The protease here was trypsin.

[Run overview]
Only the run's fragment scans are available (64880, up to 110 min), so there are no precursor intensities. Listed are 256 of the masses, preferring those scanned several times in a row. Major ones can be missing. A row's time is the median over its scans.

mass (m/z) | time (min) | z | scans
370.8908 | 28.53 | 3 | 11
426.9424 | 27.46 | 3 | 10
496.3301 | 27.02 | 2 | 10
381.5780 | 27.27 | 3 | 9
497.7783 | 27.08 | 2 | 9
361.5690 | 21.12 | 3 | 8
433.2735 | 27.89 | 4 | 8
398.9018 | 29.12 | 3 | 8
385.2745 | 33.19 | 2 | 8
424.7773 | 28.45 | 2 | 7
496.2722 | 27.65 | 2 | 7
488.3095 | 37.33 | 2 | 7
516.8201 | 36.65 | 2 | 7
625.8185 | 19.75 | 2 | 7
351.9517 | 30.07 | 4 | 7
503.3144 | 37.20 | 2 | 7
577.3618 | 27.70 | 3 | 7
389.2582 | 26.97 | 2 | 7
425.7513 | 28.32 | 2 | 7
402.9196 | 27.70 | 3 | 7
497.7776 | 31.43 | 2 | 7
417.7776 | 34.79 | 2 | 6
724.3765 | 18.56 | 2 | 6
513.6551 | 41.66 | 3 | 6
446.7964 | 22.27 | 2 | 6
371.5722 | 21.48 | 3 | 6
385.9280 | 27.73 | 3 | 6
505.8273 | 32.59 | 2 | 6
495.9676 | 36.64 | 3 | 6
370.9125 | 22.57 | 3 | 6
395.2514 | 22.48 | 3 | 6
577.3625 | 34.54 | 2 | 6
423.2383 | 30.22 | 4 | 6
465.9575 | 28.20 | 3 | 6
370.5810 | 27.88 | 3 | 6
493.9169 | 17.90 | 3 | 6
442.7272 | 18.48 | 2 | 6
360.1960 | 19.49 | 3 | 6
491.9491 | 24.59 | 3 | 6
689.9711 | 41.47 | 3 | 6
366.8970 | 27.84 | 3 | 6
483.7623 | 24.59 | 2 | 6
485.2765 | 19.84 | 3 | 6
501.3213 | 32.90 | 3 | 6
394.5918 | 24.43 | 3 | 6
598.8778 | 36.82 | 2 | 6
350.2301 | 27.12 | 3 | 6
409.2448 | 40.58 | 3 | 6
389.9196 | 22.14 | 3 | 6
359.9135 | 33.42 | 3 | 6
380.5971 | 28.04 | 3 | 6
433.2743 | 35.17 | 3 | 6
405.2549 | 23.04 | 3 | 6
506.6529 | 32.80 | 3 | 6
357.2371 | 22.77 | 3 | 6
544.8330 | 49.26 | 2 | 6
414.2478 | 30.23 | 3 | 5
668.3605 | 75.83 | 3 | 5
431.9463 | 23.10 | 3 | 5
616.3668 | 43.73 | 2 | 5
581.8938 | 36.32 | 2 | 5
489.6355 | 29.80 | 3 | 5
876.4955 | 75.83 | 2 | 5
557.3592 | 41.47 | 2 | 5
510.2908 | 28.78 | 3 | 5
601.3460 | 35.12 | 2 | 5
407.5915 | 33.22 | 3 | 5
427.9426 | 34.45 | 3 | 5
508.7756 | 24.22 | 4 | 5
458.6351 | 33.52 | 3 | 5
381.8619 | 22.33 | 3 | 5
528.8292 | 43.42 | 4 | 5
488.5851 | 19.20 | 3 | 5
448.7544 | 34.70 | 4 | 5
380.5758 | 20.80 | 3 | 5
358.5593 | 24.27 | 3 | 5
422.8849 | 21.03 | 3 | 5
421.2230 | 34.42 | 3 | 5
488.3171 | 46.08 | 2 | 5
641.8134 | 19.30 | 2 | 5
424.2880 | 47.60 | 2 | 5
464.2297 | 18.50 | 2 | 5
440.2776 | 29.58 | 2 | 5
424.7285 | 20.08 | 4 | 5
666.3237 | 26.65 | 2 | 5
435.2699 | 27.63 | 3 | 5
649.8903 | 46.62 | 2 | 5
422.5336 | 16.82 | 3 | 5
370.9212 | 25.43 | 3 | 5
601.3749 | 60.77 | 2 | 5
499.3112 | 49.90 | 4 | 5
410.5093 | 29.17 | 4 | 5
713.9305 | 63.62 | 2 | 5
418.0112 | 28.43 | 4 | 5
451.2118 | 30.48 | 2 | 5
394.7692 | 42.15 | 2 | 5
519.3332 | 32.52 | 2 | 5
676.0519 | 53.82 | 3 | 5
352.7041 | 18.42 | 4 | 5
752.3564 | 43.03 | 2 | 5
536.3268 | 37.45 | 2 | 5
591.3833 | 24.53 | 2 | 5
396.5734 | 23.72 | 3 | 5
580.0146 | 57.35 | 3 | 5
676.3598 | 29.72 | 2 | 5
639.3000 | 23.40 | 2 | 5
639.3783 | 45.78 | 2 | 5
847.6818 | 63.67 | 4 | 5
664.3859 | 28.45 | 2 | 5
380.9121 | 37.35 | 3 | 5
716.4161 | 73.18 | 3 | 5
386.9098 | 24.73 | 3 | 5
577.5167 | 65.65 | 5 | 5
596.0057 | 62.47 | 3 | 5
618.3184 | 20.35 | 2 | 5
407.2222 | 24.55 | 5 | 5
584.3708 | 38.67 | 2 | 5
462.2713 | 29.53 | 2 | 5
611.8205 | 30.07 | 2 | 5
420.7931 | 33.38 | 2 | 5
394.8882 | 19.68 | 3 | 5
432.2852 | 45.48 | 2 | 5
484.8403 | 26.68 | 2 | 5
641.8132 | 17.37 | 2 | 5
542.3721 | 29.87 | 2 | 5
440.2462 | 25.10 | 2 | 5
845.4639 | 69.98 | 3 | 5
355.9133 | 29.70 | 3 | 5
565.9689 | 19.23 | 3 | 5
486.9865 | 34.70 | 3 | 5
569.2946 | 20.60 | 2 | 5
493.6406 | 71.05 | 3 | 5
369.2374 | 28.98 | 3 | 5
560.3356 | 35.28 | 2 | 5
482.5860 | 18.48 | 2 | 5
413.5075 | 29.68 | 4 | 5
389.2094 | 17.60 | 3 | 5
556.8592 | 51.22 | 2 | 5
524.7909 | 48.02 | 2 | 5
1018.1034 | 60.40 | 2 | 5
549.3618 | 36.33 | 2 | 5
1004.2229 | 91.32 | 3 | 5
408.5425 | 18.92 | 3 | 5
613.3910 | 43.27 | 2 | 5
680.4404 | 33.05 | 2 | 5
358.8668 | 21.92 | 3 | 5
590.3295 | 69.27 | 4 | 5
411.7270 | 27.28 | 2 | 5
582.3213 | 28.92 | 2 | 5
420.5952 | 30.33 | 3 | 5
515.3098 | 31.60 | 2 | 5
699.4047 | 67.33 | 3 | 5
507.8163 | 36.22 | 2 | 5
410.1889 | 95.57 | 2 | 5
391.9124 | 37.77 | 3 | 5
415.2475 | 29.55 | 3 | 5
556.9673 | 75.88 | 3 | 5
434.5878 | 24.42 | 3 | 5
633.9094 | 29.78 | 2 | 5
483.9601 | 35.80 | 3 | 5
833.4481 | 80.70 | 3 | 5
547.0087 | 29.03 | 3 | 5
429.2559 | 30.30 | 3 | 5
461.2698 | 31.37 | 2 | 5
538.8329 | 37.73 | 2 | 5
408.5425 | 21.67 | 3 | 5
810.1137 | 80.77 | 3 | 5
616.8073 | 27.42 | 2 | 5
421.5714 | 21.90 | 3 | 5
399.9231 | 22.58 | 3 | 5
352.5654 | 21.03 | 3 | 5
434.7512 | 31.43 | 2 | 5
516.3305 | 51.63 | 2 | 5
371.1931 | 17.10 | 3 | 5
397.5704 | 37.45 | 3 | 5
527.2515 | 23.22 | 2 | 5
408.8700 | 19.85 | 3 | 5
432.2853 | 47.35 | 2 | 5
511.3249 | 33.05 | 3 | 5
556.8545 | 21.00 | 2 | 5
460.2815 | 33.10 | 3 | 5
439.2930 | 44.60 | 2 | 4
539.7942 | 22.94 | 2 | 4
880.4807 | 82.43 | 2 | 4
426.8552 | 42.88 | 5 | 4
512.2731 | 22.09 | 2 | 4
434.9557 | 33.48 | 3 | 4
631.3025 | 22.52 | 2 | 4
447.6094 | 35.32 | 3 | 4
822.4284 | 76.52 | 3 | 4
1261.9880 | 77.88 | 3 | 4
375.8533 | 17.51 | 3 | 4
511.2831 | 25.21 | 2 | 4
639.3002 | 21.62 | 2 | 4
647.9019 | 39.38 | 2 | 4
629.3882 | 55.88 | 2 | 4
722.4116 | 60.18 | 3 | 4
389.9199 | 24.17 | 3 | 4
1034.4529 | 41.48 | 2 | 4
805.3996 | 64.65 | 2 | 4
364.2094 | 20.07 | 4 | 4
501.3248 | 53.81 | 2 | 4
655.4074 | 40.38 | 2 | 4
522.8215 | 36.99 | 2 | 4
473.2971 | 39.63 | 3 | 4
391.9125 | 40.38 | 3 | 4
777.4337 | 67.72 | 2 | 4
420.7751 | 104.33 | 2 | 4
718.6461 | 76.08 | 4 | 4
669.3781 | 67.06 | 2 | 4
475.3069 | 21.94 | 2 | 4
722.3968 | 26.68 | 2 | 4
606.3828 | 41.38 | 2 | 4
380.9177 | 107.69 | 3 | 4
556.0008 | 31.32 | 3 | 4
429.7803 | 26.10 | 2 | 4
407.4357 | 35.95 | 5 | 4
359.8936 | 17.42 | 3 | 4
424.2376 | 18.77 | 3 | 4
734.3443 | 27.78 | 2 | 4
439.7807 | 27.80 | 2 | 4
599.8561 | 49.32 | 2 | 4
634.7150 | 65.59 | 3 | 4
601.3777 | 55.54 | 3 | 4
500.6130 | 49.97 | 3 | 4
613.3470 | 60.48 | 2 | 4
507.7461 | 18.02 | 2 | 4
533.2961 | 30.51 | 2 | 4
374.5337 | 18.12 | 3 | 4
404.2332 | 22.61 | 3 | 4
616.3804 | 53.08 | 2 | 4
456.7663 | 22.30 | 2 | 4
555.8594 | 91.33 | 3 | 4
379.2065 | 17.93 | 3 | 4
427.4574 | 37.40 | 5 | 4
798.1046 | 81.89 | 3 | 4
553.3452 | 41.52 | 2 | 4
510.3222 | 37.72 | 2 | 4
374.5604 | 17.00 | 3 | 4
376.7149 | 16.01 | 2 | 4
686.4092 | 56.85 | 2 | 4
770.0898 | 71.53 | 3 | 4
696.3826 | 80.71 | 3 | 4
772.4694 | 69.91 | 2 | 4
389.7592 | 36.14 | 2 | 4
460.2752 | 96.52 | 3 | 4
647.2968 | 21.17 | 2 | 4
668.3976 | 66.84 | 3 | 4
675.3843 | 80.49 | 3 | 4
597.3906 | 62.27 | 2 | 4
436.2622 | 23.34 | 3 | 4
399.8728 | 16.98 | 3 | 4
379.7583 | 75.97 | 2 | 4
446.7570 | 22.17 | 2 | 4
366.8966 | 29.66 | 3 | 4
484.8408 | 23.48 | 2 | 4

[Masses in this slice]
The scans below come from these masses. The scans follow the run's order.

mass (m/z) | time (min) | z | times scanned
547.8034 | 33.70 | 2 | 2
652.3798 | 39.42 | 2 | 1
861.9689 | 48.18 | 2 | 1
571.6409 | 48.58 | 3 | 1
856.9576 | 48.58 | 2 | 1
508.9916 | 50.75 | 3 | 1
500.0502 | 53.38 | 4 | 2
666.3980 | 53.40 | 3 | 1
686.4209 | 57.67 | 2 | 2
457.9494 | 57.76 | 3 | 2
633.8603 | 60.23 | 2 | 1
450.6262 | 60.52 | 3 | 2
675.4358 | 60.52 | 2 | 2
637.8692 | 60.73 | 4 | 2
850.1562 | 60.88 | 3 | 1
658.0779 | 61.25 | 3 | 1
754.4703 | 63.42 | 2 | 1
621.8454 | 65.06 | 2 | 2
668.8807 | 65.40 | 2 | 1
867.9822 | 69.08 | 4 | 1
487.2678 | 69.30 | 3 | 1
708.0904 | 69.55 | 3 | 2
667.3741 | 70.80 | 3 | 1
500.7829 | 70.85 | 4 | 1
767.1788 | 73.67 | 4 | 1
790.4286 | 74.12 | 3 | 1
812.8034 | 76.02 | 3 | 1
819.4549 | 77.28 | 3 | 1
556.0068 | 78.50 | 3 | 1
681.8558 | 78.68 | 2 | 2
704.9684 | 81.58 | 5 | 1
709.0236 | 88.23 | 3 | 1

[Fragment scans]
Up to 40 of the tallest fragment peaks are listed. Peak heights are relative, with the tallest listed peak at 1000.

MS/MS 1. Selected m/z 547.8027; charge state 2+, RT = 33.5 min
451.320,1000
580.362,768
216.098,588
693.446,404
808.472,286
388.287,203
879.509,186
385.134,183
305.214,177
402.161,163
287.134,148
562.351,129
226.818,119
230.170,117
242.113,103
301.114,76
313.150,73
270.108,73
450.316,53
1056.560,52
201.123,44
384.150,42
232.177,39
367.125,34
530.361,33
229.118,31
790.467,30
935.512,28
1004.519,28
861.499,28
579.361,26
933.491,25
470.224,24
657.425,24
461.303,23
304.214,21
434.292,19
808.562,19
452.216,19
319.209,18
Labelled peaks: [(451.320, "y1 +K[TMTpro]"), (580.362, "y2 +E"), (693.446, "y3 +L"), (808.472, "y4 +D"), (879.509, "y5 +A"), (216.098, "b2 +TN"), (287.134, "b3 +A"), (402.161, "b4 +D"), (434.292, "y1-NH3"), (562.351, "y2-H2O"), (790.467, "y4-H2O"), (861.499, "y5-H2O"), (270.108, "b3-NH3"), (384.150, "b4-H2O"), (385.134, "b4-NH3"), (201.123, "int. DL-CO"), (229.118, "int. DL"), (301.114, "int. NAD"), (305.214, "tag ion")]
Putative peptide: TNADLEK[TMTpro] [very high, 99%]

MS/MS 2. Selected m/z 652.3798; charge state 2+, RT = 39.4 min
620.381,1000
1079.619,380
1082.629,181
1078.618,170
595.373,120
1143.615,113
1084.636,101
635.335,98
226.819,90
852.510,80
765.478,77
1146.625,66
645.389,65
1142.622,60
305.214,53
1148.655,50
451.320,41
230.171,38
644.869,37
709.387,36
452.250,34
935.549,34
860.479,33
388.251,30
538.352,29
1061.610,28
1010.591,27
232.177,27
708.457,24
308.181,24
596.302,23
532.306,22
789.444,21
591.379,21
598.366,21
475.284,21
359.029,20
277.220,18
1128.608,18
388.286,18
Labelled peaks: [(451.320, "y1 +K[TMTpro]"), (538.352, "y2 +S"), (595.373, "y3 +G"), (708.457, "y4 +I"), (765.478, "y5 +G"), (852.510, "y6 +S"), (452.250, "b1 +[TMTpro]-M[Oxidation]"), (596.302, "b3 +SG"), (709.387, "b4 +I"), (475.284, "b2-CH4SO"), (532.306, "b3-CH4SO"), (645.389, "b4-CH4SO"), (789.444, "b6-CH4SO"), (620.381, "precursor-CH4SO++"), (305.214, "tag ion")]
Putative peptide: [TMTpro]-M[Oxidation]SGIGSK[TMTpro] [high, 90%]

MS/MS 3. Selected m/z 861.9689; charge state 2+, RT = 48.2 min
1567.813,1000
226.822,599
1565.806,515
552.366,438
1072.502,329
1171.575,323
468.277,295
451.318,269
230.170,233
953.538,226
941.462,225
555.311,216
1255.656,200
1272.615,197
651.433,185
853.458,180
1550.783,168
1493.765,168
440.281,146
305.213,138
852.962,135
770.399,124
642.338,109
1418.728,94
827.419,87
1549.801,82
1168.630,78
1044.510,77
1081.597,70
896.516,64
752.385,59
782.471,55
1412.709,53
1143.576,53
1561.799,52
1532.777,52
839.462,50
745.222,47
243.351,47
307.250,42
Labelled peaks: [(451.318, "y1 +K[TMTpro]"), (552.366, "y2 +T"), (651.433, "y3 +V"), (782.471, "y4 +M"), (896.516, "y5 +N"), (953.538, "y6 +G"), (1081.597, "y7 +Q"), (1168.630, "y8 +S"), (1255.656, "y9 +S"), (468.277, "b1 +[TMTpro]-Y"), (555.311, "b2 +S"), (642.338, "b3 +S"), (770.399, "b4 +Q"), (827.419, "b5 +G"), (941.462, "b6 +N"), (1072.502, "b7 +M"), (1171.575, "b8 +V"), (1272.615, "b9 +T"), (752.385, "b4-H2O"), (440.281, "a1"), (1044.510, "a7"), (1143.576, "a8"), (852.962, "precursor-H2O++"), (853.458, "precursor-NH3++"), (305.213, "tag ion")]
Putative peptide: [TMTpro]-YSSQGNMVTK[TMTpro] [very high, 99%]

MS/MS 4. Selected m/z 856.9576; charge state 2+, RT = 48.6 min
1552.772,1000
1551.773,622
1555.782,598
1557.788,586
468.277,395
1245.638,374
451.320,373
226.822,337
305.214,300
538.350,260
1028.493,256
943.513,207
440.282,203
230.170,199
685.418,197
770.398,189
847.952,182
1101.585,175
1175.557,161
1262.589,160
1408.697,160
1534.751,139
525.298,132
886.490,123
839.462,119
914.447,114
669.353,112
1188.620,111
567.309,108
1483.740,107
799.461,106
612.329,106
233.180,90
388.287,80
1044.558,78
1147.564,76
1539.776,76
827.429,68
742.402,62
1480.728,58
Labelled peaks: [(451.320, "y1 +K[TMTpro]"), (538.350, "y2 +S"), (685.418, "y3 +F"), (799.461, "y4 +N"), (886.490, "y5 +S"), (943.513, "y6 +G"), (1044.558, "y7 +T"), (1101.585, "y8 +G"), (1188.620, "y9 +S"), (1245.638, "y10 +G"), (468.277, "b1 +[TMTpro]-Y"), (525.298, "b2 +G"), (612.329, "b3 +S"), (669.353, "b4 +G"), (770.398, "b5 +T"), (827.429, "b6 +G"), (914.447, "b7 +S"), (1028.493, "b8 +N"), (1175.557, "b9 +F"), (1262.589, "b10 +S"), (440.282, "a1"), (742.402, "a5"), (1147.564, "a9"), (847.952, "precursor-H2O++"), (305.214, "tag ion")]
Putative peptide: [TMTpro]-YGSGTGSNFSK[TMTpro] [very high, 99%]

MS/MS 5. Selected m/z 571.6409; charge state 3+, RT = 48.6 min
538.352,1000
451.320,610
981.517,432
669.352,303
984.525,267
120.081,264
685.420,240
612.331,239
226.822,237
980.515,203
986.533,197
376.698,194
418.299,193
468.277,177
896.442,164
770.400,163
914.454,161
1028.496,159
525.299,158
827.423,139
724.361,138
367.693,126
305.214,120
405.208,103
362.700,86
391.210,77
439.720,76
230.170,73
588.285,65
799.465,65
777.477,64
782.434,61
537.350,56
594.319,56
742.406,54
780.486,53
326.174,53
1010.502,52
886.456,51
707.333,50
The same neutral mass as scan 4, in a different charge state and at about the same time. Shared peaks include that scan's b5, b6, b7, b8, y1, y2, y3 and y4.
Labelled peaks: [(451.320, "y1 +K[TMTpro]"), (538.352, "y2 +S"), (685.420, "y3 +F"), (799.465, "y4 +N"), (468.277, "b1 +[TMTpro]-Y"), (525.299, "b2 +G"), (612.331, "b3 +S"), (669.352, "b4 +G"), (770.400, "b5 +T"), (827.423, "b6 +G"), (914.454, "b7 +S"), (1028.496, "b8 +N"), (782.434, "y4-NH3"), (594.319, "b3-H2O"), (896.442, "b7-H2O"), (742.406, "a5"), (886.456, "a7"), (120.081, "imm F"), (305.214, "tag ion")]
Putative peptide: [TMTpro]-YGSGTGSNFSK[TMTpro] [very high, 99%]

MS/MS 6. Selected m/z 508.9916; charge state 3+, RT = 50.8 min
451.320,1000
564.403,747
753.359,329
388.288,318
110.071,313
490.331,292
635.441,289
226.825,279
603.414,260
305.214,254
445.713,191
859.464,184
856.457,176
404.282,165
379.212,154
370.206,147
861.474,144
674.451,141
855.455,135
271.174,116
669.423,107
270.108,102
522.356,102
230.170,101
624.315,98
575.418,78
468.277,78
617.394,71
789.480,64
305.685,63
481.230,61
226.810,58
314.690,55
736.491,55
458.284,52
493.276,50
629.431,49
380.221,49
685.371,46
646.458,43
Labelled peaks: [(451.320, "y1 +K[TMTpro]"), (564.403, "y2 +L"), (635.441, "y3 +A"), (736.491, "y4 +T"), (490.331, "b2 +K[TMTpro]G"), (603.414, "b3 +L"), (674.451, "b4 +A"), (789.480, "b5 +D"), (575.418, "a3"), (646.458, "a4"), (305.214, "tag ion")]
Putative peptide: K[TMTpro]GLADTALK[TMTpro] [high, 85%]; alternatively [TMTpro]-KGLADTALK[TMTpro] [very low, 10%]

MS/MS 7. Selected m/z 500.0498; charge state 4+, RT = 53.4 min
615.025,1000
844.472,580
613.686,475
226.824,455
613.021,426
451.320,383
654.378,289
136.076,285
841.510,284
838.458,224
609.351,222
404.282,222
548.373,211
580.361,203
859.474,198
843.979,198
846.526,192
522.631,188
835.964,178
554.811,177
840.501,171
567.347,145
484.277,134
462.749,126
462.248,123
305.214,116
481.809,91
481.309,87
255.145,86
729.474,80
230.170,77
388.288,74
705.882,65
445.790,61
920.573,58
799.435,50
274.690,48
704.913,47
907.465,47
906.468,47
Labelled peaks: [(451.320, "y1 +K[TMTpro]"), (548.373, "y2 +P"), (274.690, "y2++"), (445.790, "y5++ +VSR"), (481.309, "y6++ +A"), (462.248, "b5++"), (906.468, "b5-NH3"), (305.214, "tag ion"), (462.749, "b5++ isotope"), (481.809, "y6++ isotope"), (907.465, "b5-NH3 isotope")]
Putative peptide: [TMTpro]-REGFELAVSRPK[TMTpro] [high, 90%]

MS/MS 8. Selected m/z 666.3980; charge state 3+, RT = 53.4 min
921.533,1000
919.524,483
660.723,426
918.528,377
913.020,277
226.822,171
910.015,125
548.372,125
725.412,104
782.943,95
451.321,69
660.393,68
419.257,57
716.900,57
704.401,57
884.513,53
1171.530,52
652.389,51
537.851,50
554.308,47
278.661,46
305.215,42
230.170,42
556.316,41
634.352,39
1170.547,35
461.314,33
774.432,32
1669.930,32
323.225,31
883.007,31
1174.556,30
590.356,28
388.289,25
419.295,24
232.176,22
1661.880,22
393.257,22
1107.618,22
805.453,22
Labelled peaks: [(451.321, "y1 +K[TMTpro]"), (548.372, "y2 +P"), (537.851, "y7++"), (461.314, "b1 +[TMTpro]-R"), (590.356, "b2 +E"), (1107.618, "b7"), (554.308, "b7++"), (725.412, "b10++ +VSR"), (716.900, "b10-NH3++"), (660.393, "precursor-H2O+++"), (660.723, "precursor-NH3+++"), (305.215, "tag ion")]
Putative peptide: [TMTpro]-REGFELAVSRPK[TMTpro] [very high, 99%]

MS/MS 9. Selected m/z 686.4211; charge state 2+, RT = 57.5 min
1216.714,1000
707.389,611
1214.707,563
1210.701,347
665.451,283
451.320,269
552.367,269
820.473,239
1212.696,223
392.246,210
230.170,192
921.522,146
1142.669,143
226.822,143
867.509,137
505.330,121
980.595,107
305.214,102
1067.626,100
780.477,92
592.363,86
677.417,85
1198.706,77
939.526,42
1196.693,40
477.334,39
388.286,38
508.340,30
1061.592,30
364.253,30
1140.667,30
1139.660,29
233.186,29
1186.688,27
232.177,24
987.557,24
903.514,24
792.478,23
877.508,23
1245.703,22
Labelled peaks: [(451.320, "y1 +K[TMTpro]"), (552.367, "y2 +T"), (665.451, "y3 +I"), (780.477, "y4 +D"), (867.509, "y5 +S"), (980.595, "y6 +L"), (392.246, "b1 +[TMTpro]-S"), (505.330, "b2 +L"), (592.363, "b3 +S"), (707.389, "b4 +D"), (820.473, "b5 +I"), (921.522, "b6 +T"), (903.514, "b6-H2O"), (364.253, "a1"), (477.334, "a2"), (792.478, "a5"), (677.417, "precursor-H2O++"), (305.214, "tag ion")]
Putative peptide: [TMTpro]-SLSDITK[TMTpro] [very high, 99%]

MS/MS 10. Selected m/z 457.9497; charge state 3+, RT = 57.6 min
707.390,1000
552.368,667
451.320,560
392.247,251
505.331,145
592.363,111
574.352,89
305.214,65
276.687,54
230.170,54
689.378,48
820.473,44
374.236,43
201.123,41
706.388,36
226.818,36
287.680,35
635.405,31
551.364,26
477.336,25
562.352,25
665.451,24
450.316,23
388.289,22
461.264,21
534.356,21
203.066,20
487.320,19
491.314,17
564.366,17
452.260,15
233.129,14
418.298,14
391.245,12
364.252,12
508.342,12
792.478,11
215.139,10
Same neutral mass as scan 9, at another charge and at about the same time. Recurring here: scan 9's b1, b2, b3, b4, b5, y1, y2 and y3.
Labelled peaks: [(451.320, "y1 +K[TMTpro]"), (552.368, "y2 +T"), (276.687, "y2++"), (665.451, "y3 +I"), (392.247, "b1 +[TMTpro]-S"), (505.331, "b2 +L"), (592.363, "b3 +S"), (707.390, "b4 +D"), (820.473, "b5 +I"), (534.356, "y2-H2O"), (487.320, "b2-H2O"), (574.352, "b3-H2O"), (689.378, "b4-H2O"), (364.252, "a1"), (477.336, "a2"), (564.366, "a3"), (792.478, "a5"), (201.123, "int. LS"), (203.066, "int. SD"), (215.139, "int. IT"), (305.214, "tag ion")]
Putative peptide: [TMTpro]-SLSDITK[TMTpro] [very high, 99%]

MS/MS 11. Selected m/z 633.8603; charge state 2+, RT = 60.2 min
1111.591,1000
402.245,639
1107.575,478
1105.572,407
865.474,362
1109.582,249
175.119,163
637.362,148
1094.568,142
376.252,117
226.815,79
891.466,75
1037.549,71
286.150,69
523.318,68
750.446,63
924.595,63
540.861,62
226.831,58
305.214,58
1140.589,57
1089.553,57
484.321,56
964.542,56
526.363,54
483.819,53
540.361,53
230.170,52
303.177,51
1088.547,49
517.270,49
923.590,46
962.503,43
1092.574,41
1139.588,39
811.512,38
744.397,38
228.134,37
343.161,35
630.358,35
Labelled peaks: [(175.119, "y1 +R"), (303.177, "y2 +Q"), (402.245, "y3 +V"), (517.270, "y4 +D"), (630.358, "y5 +L"), (744.397, "y6 +N"), (891.466, "y7 +F"), (376.252, "b1 +[TMTpro]-A"), (523.318, "b2 +F"), (637.362, "b3 +N"), (750.446, "b4 +L"), (865.474, "b5 +D"), (964.542, "b6 +V"), (286.150, "y2-NH3"), (343.161, "int. NLD"), (305.214, "tag ion")]
Putative peptide: [TMTpro]-AFNLDVQR [very high, 99%]

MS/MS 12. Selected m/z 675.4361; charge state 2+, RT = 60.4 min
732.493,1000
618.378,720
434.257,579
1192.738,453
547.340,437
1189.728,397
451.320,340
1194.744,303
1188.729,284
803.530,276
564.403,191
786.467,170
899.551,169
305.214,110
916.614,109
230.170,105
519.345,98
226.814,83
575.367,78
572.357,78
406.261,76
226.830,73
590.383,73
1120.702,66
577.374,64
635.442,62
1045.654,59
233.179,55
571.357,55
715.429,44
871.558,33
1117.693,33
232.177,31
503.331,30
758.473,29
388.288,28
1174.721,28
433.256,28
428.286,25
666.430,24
Labelled peaks: [(451.320, "y1 +K[TMTpro]"), (564.403, "y2 +L"), (635.442, "y3 +A"), (732.493, "y4 +P"), (803.530, "y5 +A"), (916.614, "y6 +I"), (434.257, "b1 +[TMTpro]-E"), (547.340, "b2 +I"), (618.378, "b3 +A"), (715.429, "b4 +P"), (786.467, "b5 +A"), (899.551, "b6 +L"), (406.261, "a1"), (519.345, "a2"), (590.383, "a3"), (758.473, "a5"), (871.558, "a6"), (666.430, "precursor-H2O++"), (305.214, "tag ion")]
Putative peptide: [TMTpro]-EIAPALK[TMTpro] [very high, 99%]

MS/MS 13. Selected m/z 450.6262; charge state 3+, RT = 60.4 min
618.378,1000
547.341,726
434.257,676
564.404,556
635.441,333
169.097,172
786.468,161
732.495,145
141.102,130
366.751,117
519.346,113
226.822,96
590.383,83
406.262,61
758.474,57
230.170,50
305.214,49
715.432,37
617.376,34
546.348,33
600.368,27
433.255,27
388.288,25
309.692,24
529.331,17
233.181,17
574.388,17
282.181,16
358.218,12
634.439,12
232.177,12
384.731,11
The same neutral mass as scan 12, in a different charge state and at about the same time. Shared peaks include scan 12's b1, b2, b3, b4, b5, y2, y3 and y4.
Labelled peaks: [(564.404, "y2 +LK[TMTpro]"), (635.441, "y3 +A"), (732.495, "y4 +P"), (366.751, "y4++"), (434.257, "b1 +[TMTpro]-E"), (547.341, "b2 +I"), (618.378, "b3 +A"), (715.432, "b4 +P"), (786.468, "b5 +A"), (529.331, "b2-H2O"), (600.368, "b3-H2O"), (406.262, "a1"), (519.346, "a2"), (590.383, "a3"), (758.474, "a5"), (141.102, "int. AP-CO"), (169.097, "int. AP"), (282.181, "int. IAP"), (305.214, "tag ion")]
Putative peptide: [TMTpro]-EIAPALK[TMTpro] [very high, 99%]

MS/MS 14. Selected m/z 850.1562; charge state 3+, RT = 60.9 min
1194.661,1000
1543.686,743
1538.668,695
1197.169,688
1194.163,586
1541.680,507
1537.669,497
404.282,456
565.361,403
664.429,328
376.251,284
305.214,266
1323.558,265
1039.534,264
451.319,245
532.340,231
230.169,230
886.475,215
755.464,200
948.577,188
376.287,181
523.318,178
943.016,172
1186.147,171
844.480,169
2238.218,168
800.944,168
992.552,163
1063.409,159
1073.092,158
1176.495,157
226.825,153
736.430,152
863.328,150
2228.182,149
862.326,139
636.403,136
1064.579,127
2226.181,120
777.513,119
Labelled peaks: [(451.319, "y1 +K[TMTpro]"), (565.361, "y2 +N"), (664.429, "y3 +V"), (777.513, "y4 +I"), (948.577, "y6 +GN"), (755.464, "y8++ +EK[TMTpro]"), (1073.092, "y14++"), (404.282, "b1 +[TMTpro]-V"), (532.340, "b2 +Q"), (736.430, "b4 +GF"), (1039.534, "b7 +STD"), (800.944, "b9++ +EK[TMTpro]"), (886.475, "b11++ +GN"), (943.016, "b12++ +I"), (992.552, "b13++ +V"), (1064.579, "y14-NH3++"), (376.287, "a1"), (844.480, "precursor-NH3+++"), (305.214, "tag ion")]
Putative peptide: [TMTpro]-VQGFSTDEK[TMTpro]GNIVNK[TMTpro] [very high, 99%]

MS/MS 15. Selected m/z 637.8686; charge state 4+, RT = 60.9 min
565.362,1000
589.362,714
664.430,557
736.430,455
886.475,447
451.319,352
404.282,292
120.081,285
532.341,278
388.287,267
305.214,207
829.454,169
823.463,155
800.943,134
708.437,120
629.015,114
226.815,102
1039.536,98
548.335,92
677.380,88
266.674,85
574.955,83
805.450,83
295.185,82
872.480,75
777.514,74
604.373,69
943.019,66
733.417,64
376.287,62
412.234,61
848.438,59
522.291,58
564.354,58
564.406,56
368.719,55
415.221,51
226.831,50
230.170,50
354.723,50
The same neutral mass as scan 14, at another charge and at about the same time. Shared peaks include scan 14's b7, b9++, b11++, b12++, y1, y2, y3 and y4.
Labelled peaks: [(451.319, "y1 +K[TMTpro]"), (565.362, "y2 +N"), (664.430, "y3 +V"), (777.514, "y4 +I"), (404.282, "b1 +[TMTpro]-V"), (532.341, "b2 +Q"), (589.362, "b3 +G"), (736.430, "b4 +F"), (823.463, "b5 +S"), (1039.536, "b7 +TD"), (800.943, "b9++ +EK[TMTpro]"), (829.454, "b10++ +G"), (886.475, "b11++ +N"), (943.019, "b12++ +I"), (548.335, "y2-NH3"), (805.450, "b5-H2O"), (376.287, "a1"), (708.437, "a4"), (604.373, "int. K[TMTpro]GN"), (677.380, "int. DEK[TMTpro]"), (733.417, "int. EK[TMTpro]GN"), (120.081, "imm F"), (305.214, "tag ion")]
Putative peptide: [TMTpro]-VQGFSTDEK[TMTpro]GNIVNK[TMTpro] [very high, 99%]

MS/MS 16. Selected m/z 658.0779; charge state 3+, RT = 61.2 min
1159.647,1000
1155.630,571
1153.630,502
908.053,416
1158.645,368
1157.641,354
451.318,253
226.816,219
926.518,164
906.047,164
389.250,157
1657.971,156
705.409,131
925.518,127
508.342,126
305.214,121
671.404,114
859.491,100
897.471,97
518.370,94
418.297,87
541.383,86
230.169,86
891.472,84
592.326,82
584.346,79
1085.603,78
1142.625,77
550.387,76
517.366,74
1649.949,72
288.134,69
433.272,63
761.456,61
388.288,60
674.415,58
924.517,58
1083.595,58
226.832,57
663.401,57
Labelled peaks: [(451.318, "y1 +K[TMTpro]"), (550.387, "y2 +V"), (541.383, "y4++ +K[TMTpro]V"), (592.326, "b3 +[TMTpro]-TAD"), (705.409, "b4 +L"), (891.472, "b6 +AD"), (761.456, "b9++ +K[TMTpro]VV"), (305.214, "tag ion")]
Putative peptide: [TMTpro]-TADLADK[TMTpro]VVK[TMTpro] [high, 90%]

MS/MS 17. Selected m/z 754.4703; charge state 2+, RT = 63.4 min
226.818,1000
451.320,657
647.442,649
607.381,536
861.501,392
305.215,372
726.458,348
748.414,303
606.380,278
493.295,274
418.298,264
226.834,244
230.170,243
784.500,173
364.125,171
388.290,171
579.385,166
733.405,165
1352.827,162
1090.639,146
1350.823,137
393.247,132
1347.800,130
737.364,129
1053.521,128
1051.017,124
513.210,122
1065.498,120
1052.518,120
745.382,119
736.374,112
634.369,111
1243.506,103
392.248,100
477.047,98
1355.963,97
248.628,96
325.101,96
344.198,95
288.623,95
Labelled peaks: [(451.320, "y1 +K[TMTpro]"), (647.442, "y3 +PV"), (1090.639, "y7"), (418.298, "b1 +[TMTpro]-I"), (634.369, "b3 +SE"), (748.414, "b4 +N"), (861.501, "b5 +L"), (606.380, "a3"), (305.215, "tag ion")]
Putative peptide: [TMTpro]-ISENLPVK[TMTpro] [high, 95%]

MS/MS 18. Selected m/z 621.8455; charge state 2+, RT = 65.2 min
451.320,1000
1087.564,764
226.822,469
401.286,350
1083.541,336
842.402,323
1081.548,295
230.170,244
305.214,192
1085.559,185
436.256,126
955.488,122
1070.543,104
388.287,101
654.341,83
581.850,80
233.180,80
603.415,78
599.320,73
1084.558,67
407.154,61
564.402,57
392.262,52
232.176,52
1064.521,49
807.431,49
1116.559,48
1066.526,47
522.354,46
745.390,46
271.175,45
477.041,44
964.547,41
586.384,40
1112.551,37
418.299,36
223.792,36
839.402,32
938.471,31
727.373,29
Labelled peaks: [(401.286, "y3 +LIR"), (807.431, "y6 +YQD"), (436.256, "b1 +[TMTpro]-M"), (599.320, "b2 +Y"), (727.373, "b3 +Q"), (842.402, "b4 +D"), (955.488, "b5 +L"), (271.175, "y2-NH3"), (938.471, "b5-NH3"), (305.214, "tag ion")]
Putative peptide: [TMTpro]-MYQDLIR [high, 95%]

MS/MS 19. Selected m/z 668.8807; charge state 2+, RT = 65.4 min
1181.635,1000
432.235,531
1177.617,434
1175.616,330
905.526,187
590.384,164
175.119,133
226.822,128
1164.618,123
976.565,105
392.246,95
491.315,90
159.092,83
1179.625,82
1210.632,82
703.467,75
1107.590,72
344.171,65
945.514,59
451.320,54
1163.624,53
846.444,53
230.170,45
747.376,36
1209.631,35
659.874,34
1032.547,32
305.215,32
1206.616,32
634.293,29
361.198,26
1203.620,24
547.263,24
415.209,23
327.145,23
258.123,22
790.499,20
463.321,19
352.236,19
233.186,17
Labelled peaks: [(175.119, "y1 +R"), (361.198, "y2 +W"), (432.235, "y3 +A"), (547.263, "y4 +D"), (634.293, "y5 +S"), (747.376, "y6 +I"), (846.444, "y7 +V"), (945.514, "y8 +V"), (392.246, "b1 +[TMTpro]-S"), (491.315, "b2 +V"), (590.384, "b3 +V"), (703.467, "b4 +I"), (790.499, "b5 +S"), (905.526, "b6 +D"), (976.565, "b7 +A"), (344.171, "y2-NH3"), (415.209, "y3-NH3"), (463.321, "a2"), (659.874, "precursor-H2O++"), (258.123, "int. AW"), (159.092, "imm W"), (305.215, "tag ion")]
Putative peptide: [TMTpro]-SVVISDAWR [very high, 99%]

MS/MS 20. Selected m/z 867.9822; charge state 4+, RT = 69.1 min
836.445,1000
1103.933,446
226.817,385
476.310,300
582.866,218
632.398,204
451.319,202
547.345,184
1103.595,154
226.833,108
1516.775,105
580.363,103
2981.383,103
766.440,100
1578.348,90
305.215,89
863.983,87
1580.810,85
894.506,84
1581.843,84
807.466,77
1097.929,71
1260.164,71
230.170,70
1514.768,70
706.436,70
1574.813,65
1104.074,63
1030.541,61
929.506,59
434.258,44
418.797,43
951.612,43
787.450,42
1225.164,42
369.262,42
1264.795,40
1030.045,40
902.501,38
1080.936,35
Labelled peaks: [(451.319, "y1 +K[TMTpro]"), (580.363, "y2 +E"), (766.440, "y3 +W"), (894.506, "y5 +GA"), (369.262, "b1++ +[TMTpro]-K[TMTpro]"), (418.797, "b2++ +V"), (951.612, "b3 +D"), (476.310, "b3++"), (547.345, "b5++ +AA"), (582.866, "b6++ +A"), (632.398, "b7++ +V"), (305.215, "tag ion")]
Putative peptide: [TMTpro]-K[TMTpro]VDAAAVFSDDEK[TMTpro]GTQGAWEK[TMTpro] [very high, 99%]

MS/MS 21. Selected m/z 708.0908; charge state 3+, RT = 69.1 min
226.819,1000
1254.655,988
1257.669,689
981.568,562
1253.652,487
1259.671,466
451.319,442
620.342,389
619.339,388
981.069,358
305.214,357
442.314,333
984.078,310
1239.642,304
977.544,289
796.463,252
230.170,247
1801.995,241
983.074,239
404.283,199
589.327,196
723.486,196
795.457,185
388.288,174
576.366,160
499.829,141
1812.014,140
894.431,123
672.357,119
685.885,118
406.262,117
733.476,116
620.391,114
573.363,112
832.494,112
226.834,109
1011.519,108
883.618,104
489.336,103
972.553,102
Labelled peaks: [(451.319, "y1 +K[TMTpro]"), (883.618, "y2 +K[TMTpro]"), (442.314, "y2++"), (499.829, "y3++ +N[Deamidated]"), (573.363, "y4++ +F"), (406.262, "b1 +[TMTpro]-T"), (620.391, "b3 +IT"), (733.476, "b4 +L"), (977.544, "b6 +ED"), (1239.642, "b8 +FN[Deamidated]"), (305.214, "tag ion")]
Putative peptide: [TMTpro]-TITLEDFN[Deamidated]K[TMTpro]K[TMTpro] [very high, 99%]

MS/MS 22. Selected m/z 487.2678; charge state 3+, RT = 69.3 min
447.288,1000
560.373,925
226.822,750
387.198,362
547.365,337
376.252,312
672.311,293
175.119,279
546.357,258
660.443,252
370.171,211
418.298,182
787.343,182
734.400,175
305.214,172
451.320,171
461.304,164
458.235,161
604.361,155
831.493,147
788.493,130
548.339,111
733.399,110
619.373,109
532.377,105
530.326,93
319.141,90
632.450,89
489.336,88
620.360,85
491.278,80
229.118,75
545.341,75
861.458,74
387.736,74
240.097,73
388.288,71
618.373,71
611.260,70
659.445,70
Labelled peaks: none
Putative peptide: unknown

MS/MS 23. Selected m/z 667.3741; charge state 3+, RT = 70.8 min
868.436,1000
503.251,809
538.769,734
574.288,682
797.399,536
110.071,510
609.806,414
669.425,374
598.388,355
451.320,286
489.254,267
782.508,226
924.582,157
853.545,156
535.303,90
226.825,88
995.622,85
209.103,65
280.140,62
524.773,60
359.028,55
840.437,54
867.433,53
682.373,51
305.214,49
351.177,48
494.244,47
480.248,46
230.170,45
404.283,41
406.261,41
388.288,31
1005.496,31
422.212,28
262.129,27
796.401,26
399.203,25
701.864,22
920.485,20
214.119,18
Labelled peaks: [(451.320, "y1 +K[TMTpro]"), (598.388, "y2 +F"), (669.425, "y3 +A"), (782.508, "y4 +L"), (853.545, "y5 +A"), (924.582, "y6 +A"), (995.622, "y7 +A"), (406.261, "b1 +[TMTpro]-T"), (535.303, "b2 +E"), (682.373, "b3 +F"), (797.399, "b4 +D"), (868.436, "b5 +A"), (1005.496, "b6 +H"), (503.251, "b6++"), (538.769, "b7++ +A"), (574.288, "b8++ +A"), (609.806, "b9++ +A"), (701.864, "b11++ +LA"), (494.244, "b6-H2O++"), (840.437, "a5"), (209.103, "int. AH"), (214.119, "int. AAA"), (280.140, "int. AHA"), (351.177, "int. AHAA"), (110.071, "imm H"), (305.214, "tag ion")]
Putative peptide: [TMTpro]-TEFDAHAAALAFK[TMTpro] [very high, 99%]

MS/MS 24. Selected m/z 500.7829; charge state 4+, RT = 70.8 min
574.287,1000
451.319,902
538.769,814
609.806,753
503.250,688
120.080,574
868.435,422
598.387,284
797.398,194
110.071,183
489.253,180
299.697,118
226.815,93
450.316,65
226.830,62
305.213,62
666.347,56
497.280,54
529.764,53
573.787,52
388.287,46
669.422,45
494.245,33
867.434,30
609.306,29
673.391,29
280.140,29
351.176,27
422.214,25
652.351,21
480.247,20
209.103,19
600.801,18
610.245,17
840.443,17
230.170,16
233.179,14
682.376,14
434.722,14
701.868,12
Same neutral mass as scan 23, in a different charge state and at about the same time. The peaks in common include that scan's b6++, b7++, b8++, b9++, b11++, y1, y2 and y3.
Labelled peaks: [(451.319, "y1 +K[TMTpro]"), (598.387, "y2 +F"), (299.697, "y2++"), (669.422, "y3 +A"), (682.376, "b3 +[TMTpro]-TEF"), (797.398, "b4 +D"), (868.435, "b5 +A"), (503.250, "b6++ +H"), (538.769, "b7++ +A"), (574.287, "b8++ +A"), (609.806, "b9++ +A"), (666.347, "b10++ +L"), (701.868, "b11++ +A"), (494.245, "b6-H2O++"), (529.764, "b7-H2O++"), (600.801, "b9-H2O++"), (840.443, "a5"), (209.103, "int. AH"), (280.140, "int. AHA"), (351.176, "int. AHAA"), (110.071, "imm H"), (120.080, "imm F"), (305.213, "tag ion")]
Putative peptide: [TMTpro]-TEFDAHAAALAFK[TMTpro] [very high, 99%]

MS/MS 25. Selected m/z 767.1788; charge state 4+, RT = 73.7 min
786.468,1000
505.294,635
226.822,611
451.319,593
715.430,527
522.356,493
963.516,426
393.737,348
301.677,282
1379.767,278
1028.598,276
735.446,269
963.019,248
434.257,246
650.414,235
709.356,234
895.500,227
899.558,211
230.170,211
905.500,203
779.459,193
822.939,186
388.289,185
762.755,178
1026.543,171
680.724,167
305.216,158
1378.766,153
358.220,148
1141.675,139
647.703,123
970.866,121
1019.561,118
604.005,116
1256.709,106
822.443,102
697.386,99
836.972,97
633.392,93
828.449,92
Labelled peaks: [(451.319, "y1 +K[TMTpro]"), (522.356, "y2 +A"), (650.414, "y3 +Q"), (895.500, "y5 +NM"), (1026.543, "y6 +M"), (779.459, "y8++ +K[TMTpro]V"), (836.972, "y9++ +D"), (905.500, "y10++ +H"), (604.005, "y10+++"), (963.019, "y11++ +D"), (1019.561, "y12++ +L"), (434.257, "b1 +[TMTpro]-E"), (505.294, "b2 +A"), (715.430, "b4 +PL"), (786.468, "b5 +A"), (899.558, "b6 +I"), (1028.598, "b7 +E"), (1141.675, "b8 +L"), (1256.709, "b9 +D"), (697.386, "b10++ +H"), (647.703, "b12+++ +DK[TMTpro]"), (680.724, "b13+++ +V"), (633.392, "y3-NH3"), (305.216, "tag ion"), (963.516, "y11++ isotope")]
Putative peptide: [TMTpro]-EAPLAIELDHDK[TMTpro]VMNMQAK[TMTpro] [very high, 99%]

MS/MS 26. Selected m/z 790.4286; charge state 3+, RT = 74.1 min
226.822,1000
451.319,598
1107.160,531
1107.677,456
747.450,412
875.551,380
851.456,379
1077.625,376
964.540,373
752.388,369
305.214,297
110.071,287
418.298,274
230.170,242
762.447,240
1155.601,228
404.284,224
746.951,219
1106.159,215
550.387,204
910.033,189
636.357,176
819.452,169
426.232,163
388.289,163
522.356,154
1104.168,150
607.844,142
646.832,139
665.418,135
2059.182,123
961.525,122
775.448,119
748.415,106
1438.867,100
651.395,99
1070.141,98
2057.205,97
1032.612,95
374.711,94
Labelled peaks: [(451.319, "y1 +K[TMTpro]"), (522.356, "y2 +A"), (651.395, "y3 +E"), (1155.601, "y8"), (646.832, "y9++ +H"), (752.388, "b5"), (851.456, "b6 +V"), (964.540, "b7 +L"), (1077.625, "b8 +L"), (607.844, "b9++ +H"), (636.357, "b10++ +G"), (748.415, "y4-H2O"), (374.711, "y4-H2O++"), (110.071, "imm H"), (305.214, "tag ion")]
Putative peptide: [TMTpro]-GFGGEVLLHGANFDEAK[TMTpro] [very high, 99%]

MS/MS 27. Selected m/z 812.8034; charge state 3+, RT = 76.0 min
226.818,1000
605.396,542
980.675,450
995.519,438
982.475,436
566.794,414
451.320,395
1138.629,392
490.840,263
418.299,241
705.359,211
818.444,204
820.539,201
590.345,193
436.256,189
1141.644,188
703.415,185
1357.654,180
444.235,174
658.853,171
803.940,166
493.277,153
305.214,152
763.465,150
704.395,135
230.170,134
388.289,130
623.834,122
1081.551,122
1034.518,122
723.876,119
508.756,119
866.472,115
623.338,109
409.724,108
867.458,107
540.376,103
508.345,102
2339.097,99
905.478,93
Labelled peaks: [(451.320, "y1 +K[TMTpro]"), (980.675, "y3 +PK[TMTpro]"), (490.840, "y3++"), (540.376, "y4++ +V"), (418.299, "b1 +[TMTpro]-L"), (590.345, "b3 +GD"), (704.395, "b4 +N"), (867.458, "b5 +Y"), (982.475, "b6 +D"), (1081.551, "b7 +V"), (1357.654, "b9 +FE"), (305.214, "tag ion")]
Putative peptide: [TMTpro]-LGDNYDVFEVPK[TMTpro]K[TMTpro] [very high, 99%]

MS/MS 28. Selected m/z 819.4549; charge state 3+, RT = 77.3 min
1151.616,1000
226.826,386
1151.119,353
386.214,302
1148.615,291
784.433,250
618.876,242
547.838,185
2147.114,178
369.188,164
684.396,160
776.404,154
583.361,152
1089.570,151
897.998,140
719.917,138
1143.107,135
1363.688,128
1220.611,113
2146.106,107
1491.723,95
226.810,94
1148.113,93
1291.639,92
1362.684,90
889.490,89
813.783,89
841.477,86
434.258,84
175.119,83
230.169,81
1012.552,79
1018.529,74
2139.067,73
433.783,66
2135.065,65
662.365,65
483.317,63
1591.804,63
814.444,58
Labelled peaks: [(175.119, "y1 +R"), (386.214, "y3 +PN"), (662.365, "y5 +YI"), (776.404, "y6 +N"), (889.490, "y7 +L"), (1018.529, "y8 +E"), (1089.570, "y9 +A"), (1220.611, "y10 +M"), (1291.639, "y11 +A"), (1362.684, "y12 +A"), (1491.723, "y13 +E"), (434.258, "b1 +[TMTpro]-E"), (433.783, "b2++ +K[TMTpro]"), (483.317, "b3++ +V"), (547.838, "b4++ +E"), (583.361, "b5++ +A"), (618.876, "b6++ +A"), (684.396, "b7++ +M"), (719.917, "b8++ +A"), (784.433, "b9++ +E"), (897.998, "b11++ +LN"), (369.188, "y3-NH3"), (813.783, "precursor-NH3+++"), (1363.688, "y12 isotope")]
Putative peptide: [TMTpro]-EK[TMTpro]VEAAMAELNYIPNR [very high, 99%]

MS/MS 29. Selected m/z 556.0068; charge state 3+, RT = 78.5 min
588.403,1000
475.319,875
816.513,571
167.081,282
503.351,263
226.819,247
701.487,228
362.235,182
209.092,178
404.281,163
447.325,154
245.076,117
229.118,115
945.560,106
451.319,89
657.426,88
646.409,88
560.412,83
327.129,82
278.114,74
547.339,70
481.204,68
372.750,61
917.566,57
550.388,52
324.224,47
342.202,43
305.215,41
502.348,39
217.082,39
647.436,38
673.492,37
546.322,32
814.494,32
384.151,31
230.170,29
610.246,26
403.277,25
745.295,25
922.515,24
Labelled peaks: [(451.319, "y1 +K[TMTpro]"), (550.388, "y2 +V"), (647.436, "y3 +P"), (324.224, "y3++"), (372.750, "y4++ +P"), (547.339, "b2 +[TMTpro]-EL"), (646.409, "b3 +V"), (922.515, "b5 +FE"), (305.215, "tag ion")]
Putative peptide: [TMTpro]-ELVFEPPVK[TMTpro] [high, 90%]

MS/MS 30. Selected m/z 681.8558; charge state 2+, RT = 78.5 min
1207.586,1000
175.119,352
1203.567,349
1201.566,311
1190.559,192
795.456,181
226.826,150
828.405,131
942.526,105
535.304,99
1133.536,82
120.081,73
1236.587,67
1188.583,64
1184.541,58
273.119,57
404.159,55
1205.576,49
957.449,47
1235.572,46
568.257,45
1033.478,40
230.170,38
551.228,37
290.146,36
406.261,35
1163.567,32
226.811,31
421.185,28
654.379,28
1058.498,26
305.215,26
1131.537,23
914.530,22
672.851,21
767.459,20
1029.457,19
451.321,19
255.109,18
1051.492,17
Labelled peaks: [(175.119, "y1 +R"), (290.146, "y2 +D"), (421.185, "y3 +M"), (568.257, "y4 +F"), (828.405, "y6 +FL"), (957.449, "y7 +E"), (406.261, "b1 +[TMTpro]-T"), (535.304, "b2 +E"), (795.456, "b4 +FL"), (942.526, "b5 +F"), (1188.583, "b7 +MD"), (273.119, "y2-NH3"), (404.159, "y3-NH3"), (551.228, "y4-NH3"), (654.379, "a3"), (767.459, "a4"), (914.530, "a5"), (672.851, "precursor-H2O++"), (120.081, "imm F"), (305.215, "tag ion")]
Putative peptide: [TMTpro]-TEFLFMDR [very high, 99%]

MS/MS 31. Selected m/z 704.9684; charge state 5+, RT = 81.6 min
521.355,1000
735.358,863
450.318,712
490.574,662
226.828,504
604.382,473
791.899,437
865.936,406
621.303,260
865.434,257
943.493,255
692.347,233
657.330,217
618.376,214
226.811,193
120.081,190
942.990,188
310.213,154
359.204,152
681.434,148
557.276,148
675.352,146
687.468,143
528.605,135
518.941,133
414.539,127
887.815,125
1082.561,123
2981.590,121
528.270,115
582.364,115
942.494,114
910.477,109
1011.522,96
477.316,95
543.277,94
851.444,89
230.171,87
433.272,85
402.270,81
Labelled peaks: [(359.204, "y3 +PSR"), (910.477, "y8"), (1011.522, "y9 +T"), (1082.561, "y10 +A"), (692.347, "y13++ +ATE"), (557.276, "b7++"), (621.303, "b8++ +Q"), (414.539, "b8+++"), (735.358, "b10++ +ID"), (490.574, "b10+++"), (791.899, "b11++ +I"), (528.270, "b11+++"), (865.434, "b12++ +F"), (310.213, "int. PVL"), (120.081, "imm F"), (528.605, "b11+++ isotope"), (865.936, "b12++ isotope")]
Putative peptide: [TMTpro]-NFHEGSHQIDIFPVLVATEATHTEALPSR [high, 90%]

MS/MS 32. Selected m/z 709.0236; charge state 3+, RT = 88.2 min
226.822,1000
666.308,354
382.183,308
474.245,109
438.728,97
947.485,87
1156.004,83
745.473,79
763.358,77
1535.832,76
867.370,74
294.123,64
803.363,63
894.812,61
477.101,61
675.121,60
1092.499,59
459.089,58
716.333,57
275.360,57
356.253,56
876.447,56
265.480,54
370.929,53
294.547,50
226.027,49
Labelled peaks: [(867.370, "y8"), (666.308, "b3 +[TMTpro]-DMD"), (763.358, "b4 +P"), (876.447, "b5 +L"), (947.485, "b6 +A"), (716.333, "y7-CH4SO"), (803.363, "y8-CH4SO")]
Putative peptide: [TMTpro]-DMDPLAVLVSSANAM[Oxidation]DR [high, 90%]

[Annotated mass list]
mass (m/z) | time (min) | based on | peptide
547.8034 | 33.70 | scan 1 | TNADLEK[TMTpro]
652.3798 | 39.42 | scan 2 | [TMTpro]-M[Oxidation]SGIGSK[TMTpro]
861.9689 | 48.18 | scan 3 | [TMTpro]-YSSQGNMVTK[TMTpro]
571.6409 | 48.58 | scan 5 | [TMTpro]-YGSGTGSNFSK[TMTpro]
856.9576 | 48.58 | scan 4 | [TMTpro]-YGSGTGSNFSK[TMTpro]
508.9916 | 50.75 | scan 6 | K[TMTpro]GLADTALK[TMTpro] (site uncertain)
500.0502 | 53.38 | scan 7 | [TMTpro]-REGFELAVSRPK[TMTpro]
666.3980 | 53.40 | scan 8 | [TMTpro]-REGFELAVSRPK[TMTpro]
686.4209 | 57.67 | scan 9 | [TMTpro]-SLSDITK[TMTpro]
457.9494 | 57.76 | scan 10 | [TMTpro]-SLSDITK[TMTpro]
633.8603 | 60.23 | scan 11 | [TMTpro]-AFNLDVQR
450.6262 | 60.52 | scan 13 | [TMTpro]-EIAPALK[TMTpro]
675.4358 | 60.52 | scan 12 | [TMTpro]-EIAPALK[TMTpro]
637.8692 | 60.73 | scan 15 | [TMTpro]-VQGFSTDEK[TMTpro]GNIVNK[TMTpro]
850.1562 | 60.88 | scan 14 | [TMTpro]-VQGFSTDEK[TMTpro]GNIVNK[TMTpro]
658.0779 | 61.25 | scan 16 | [TMTpro]-TADLADK[TMTpro]VVK[TMTpro]
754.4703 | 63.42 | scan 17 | [TMTpro]-ISENLPVK[TMTpro]
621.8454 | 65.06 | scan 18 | [TMTpro]-MYQDLIR
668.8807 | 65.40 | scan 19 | [TMTpro]-SVVISDAWR
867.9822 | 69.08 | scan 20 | [TMTpro]-K[TMTpro]VDAAAVFSDDEK[TMTpro]GTQGAWEK[TMTpro]
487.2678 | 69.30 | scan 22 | no label
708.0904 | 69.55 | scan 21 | [TMTpro]-TITLEDFN[Deamidated]K[TMTpro]K[TMTpro]
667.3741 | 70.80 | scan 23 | [TMTpro]-TEFDAHAAALAFK[TMTpro]
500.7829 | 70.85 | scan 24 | [TMTpro]-TEFDAHAAALAFK[TMTpro]
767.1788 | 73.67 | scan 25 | [TMTpro]-EAPLAIELDHDK[TMTpro]VMNMQAK[TMTpro]
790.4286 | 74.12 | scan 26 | [TMTpro]-GFGGEVLLHGANFDEAK[TMTpro]
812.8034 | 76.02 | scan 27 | [TMTpro]-LGDNYDVFEVPK[TMTpro]K[TMTpro]
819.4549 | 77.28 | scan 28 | [TMTpro]-EK[TMTpro]VEAAMAELNYIPNR
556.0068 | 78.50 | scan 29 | [TMTpro]-ELVFEPPVK[TMTpro]
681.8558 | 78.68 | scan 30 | [TMTpro]-TEFLFMDR
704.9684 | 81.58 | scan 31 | [TMTpro]-NFHEGSHQIDIFPVLVATEATHTEALPSR
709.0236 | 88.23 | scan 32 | [TMTpro]-DMDPLAVLVSSANAM[Oxidation]DR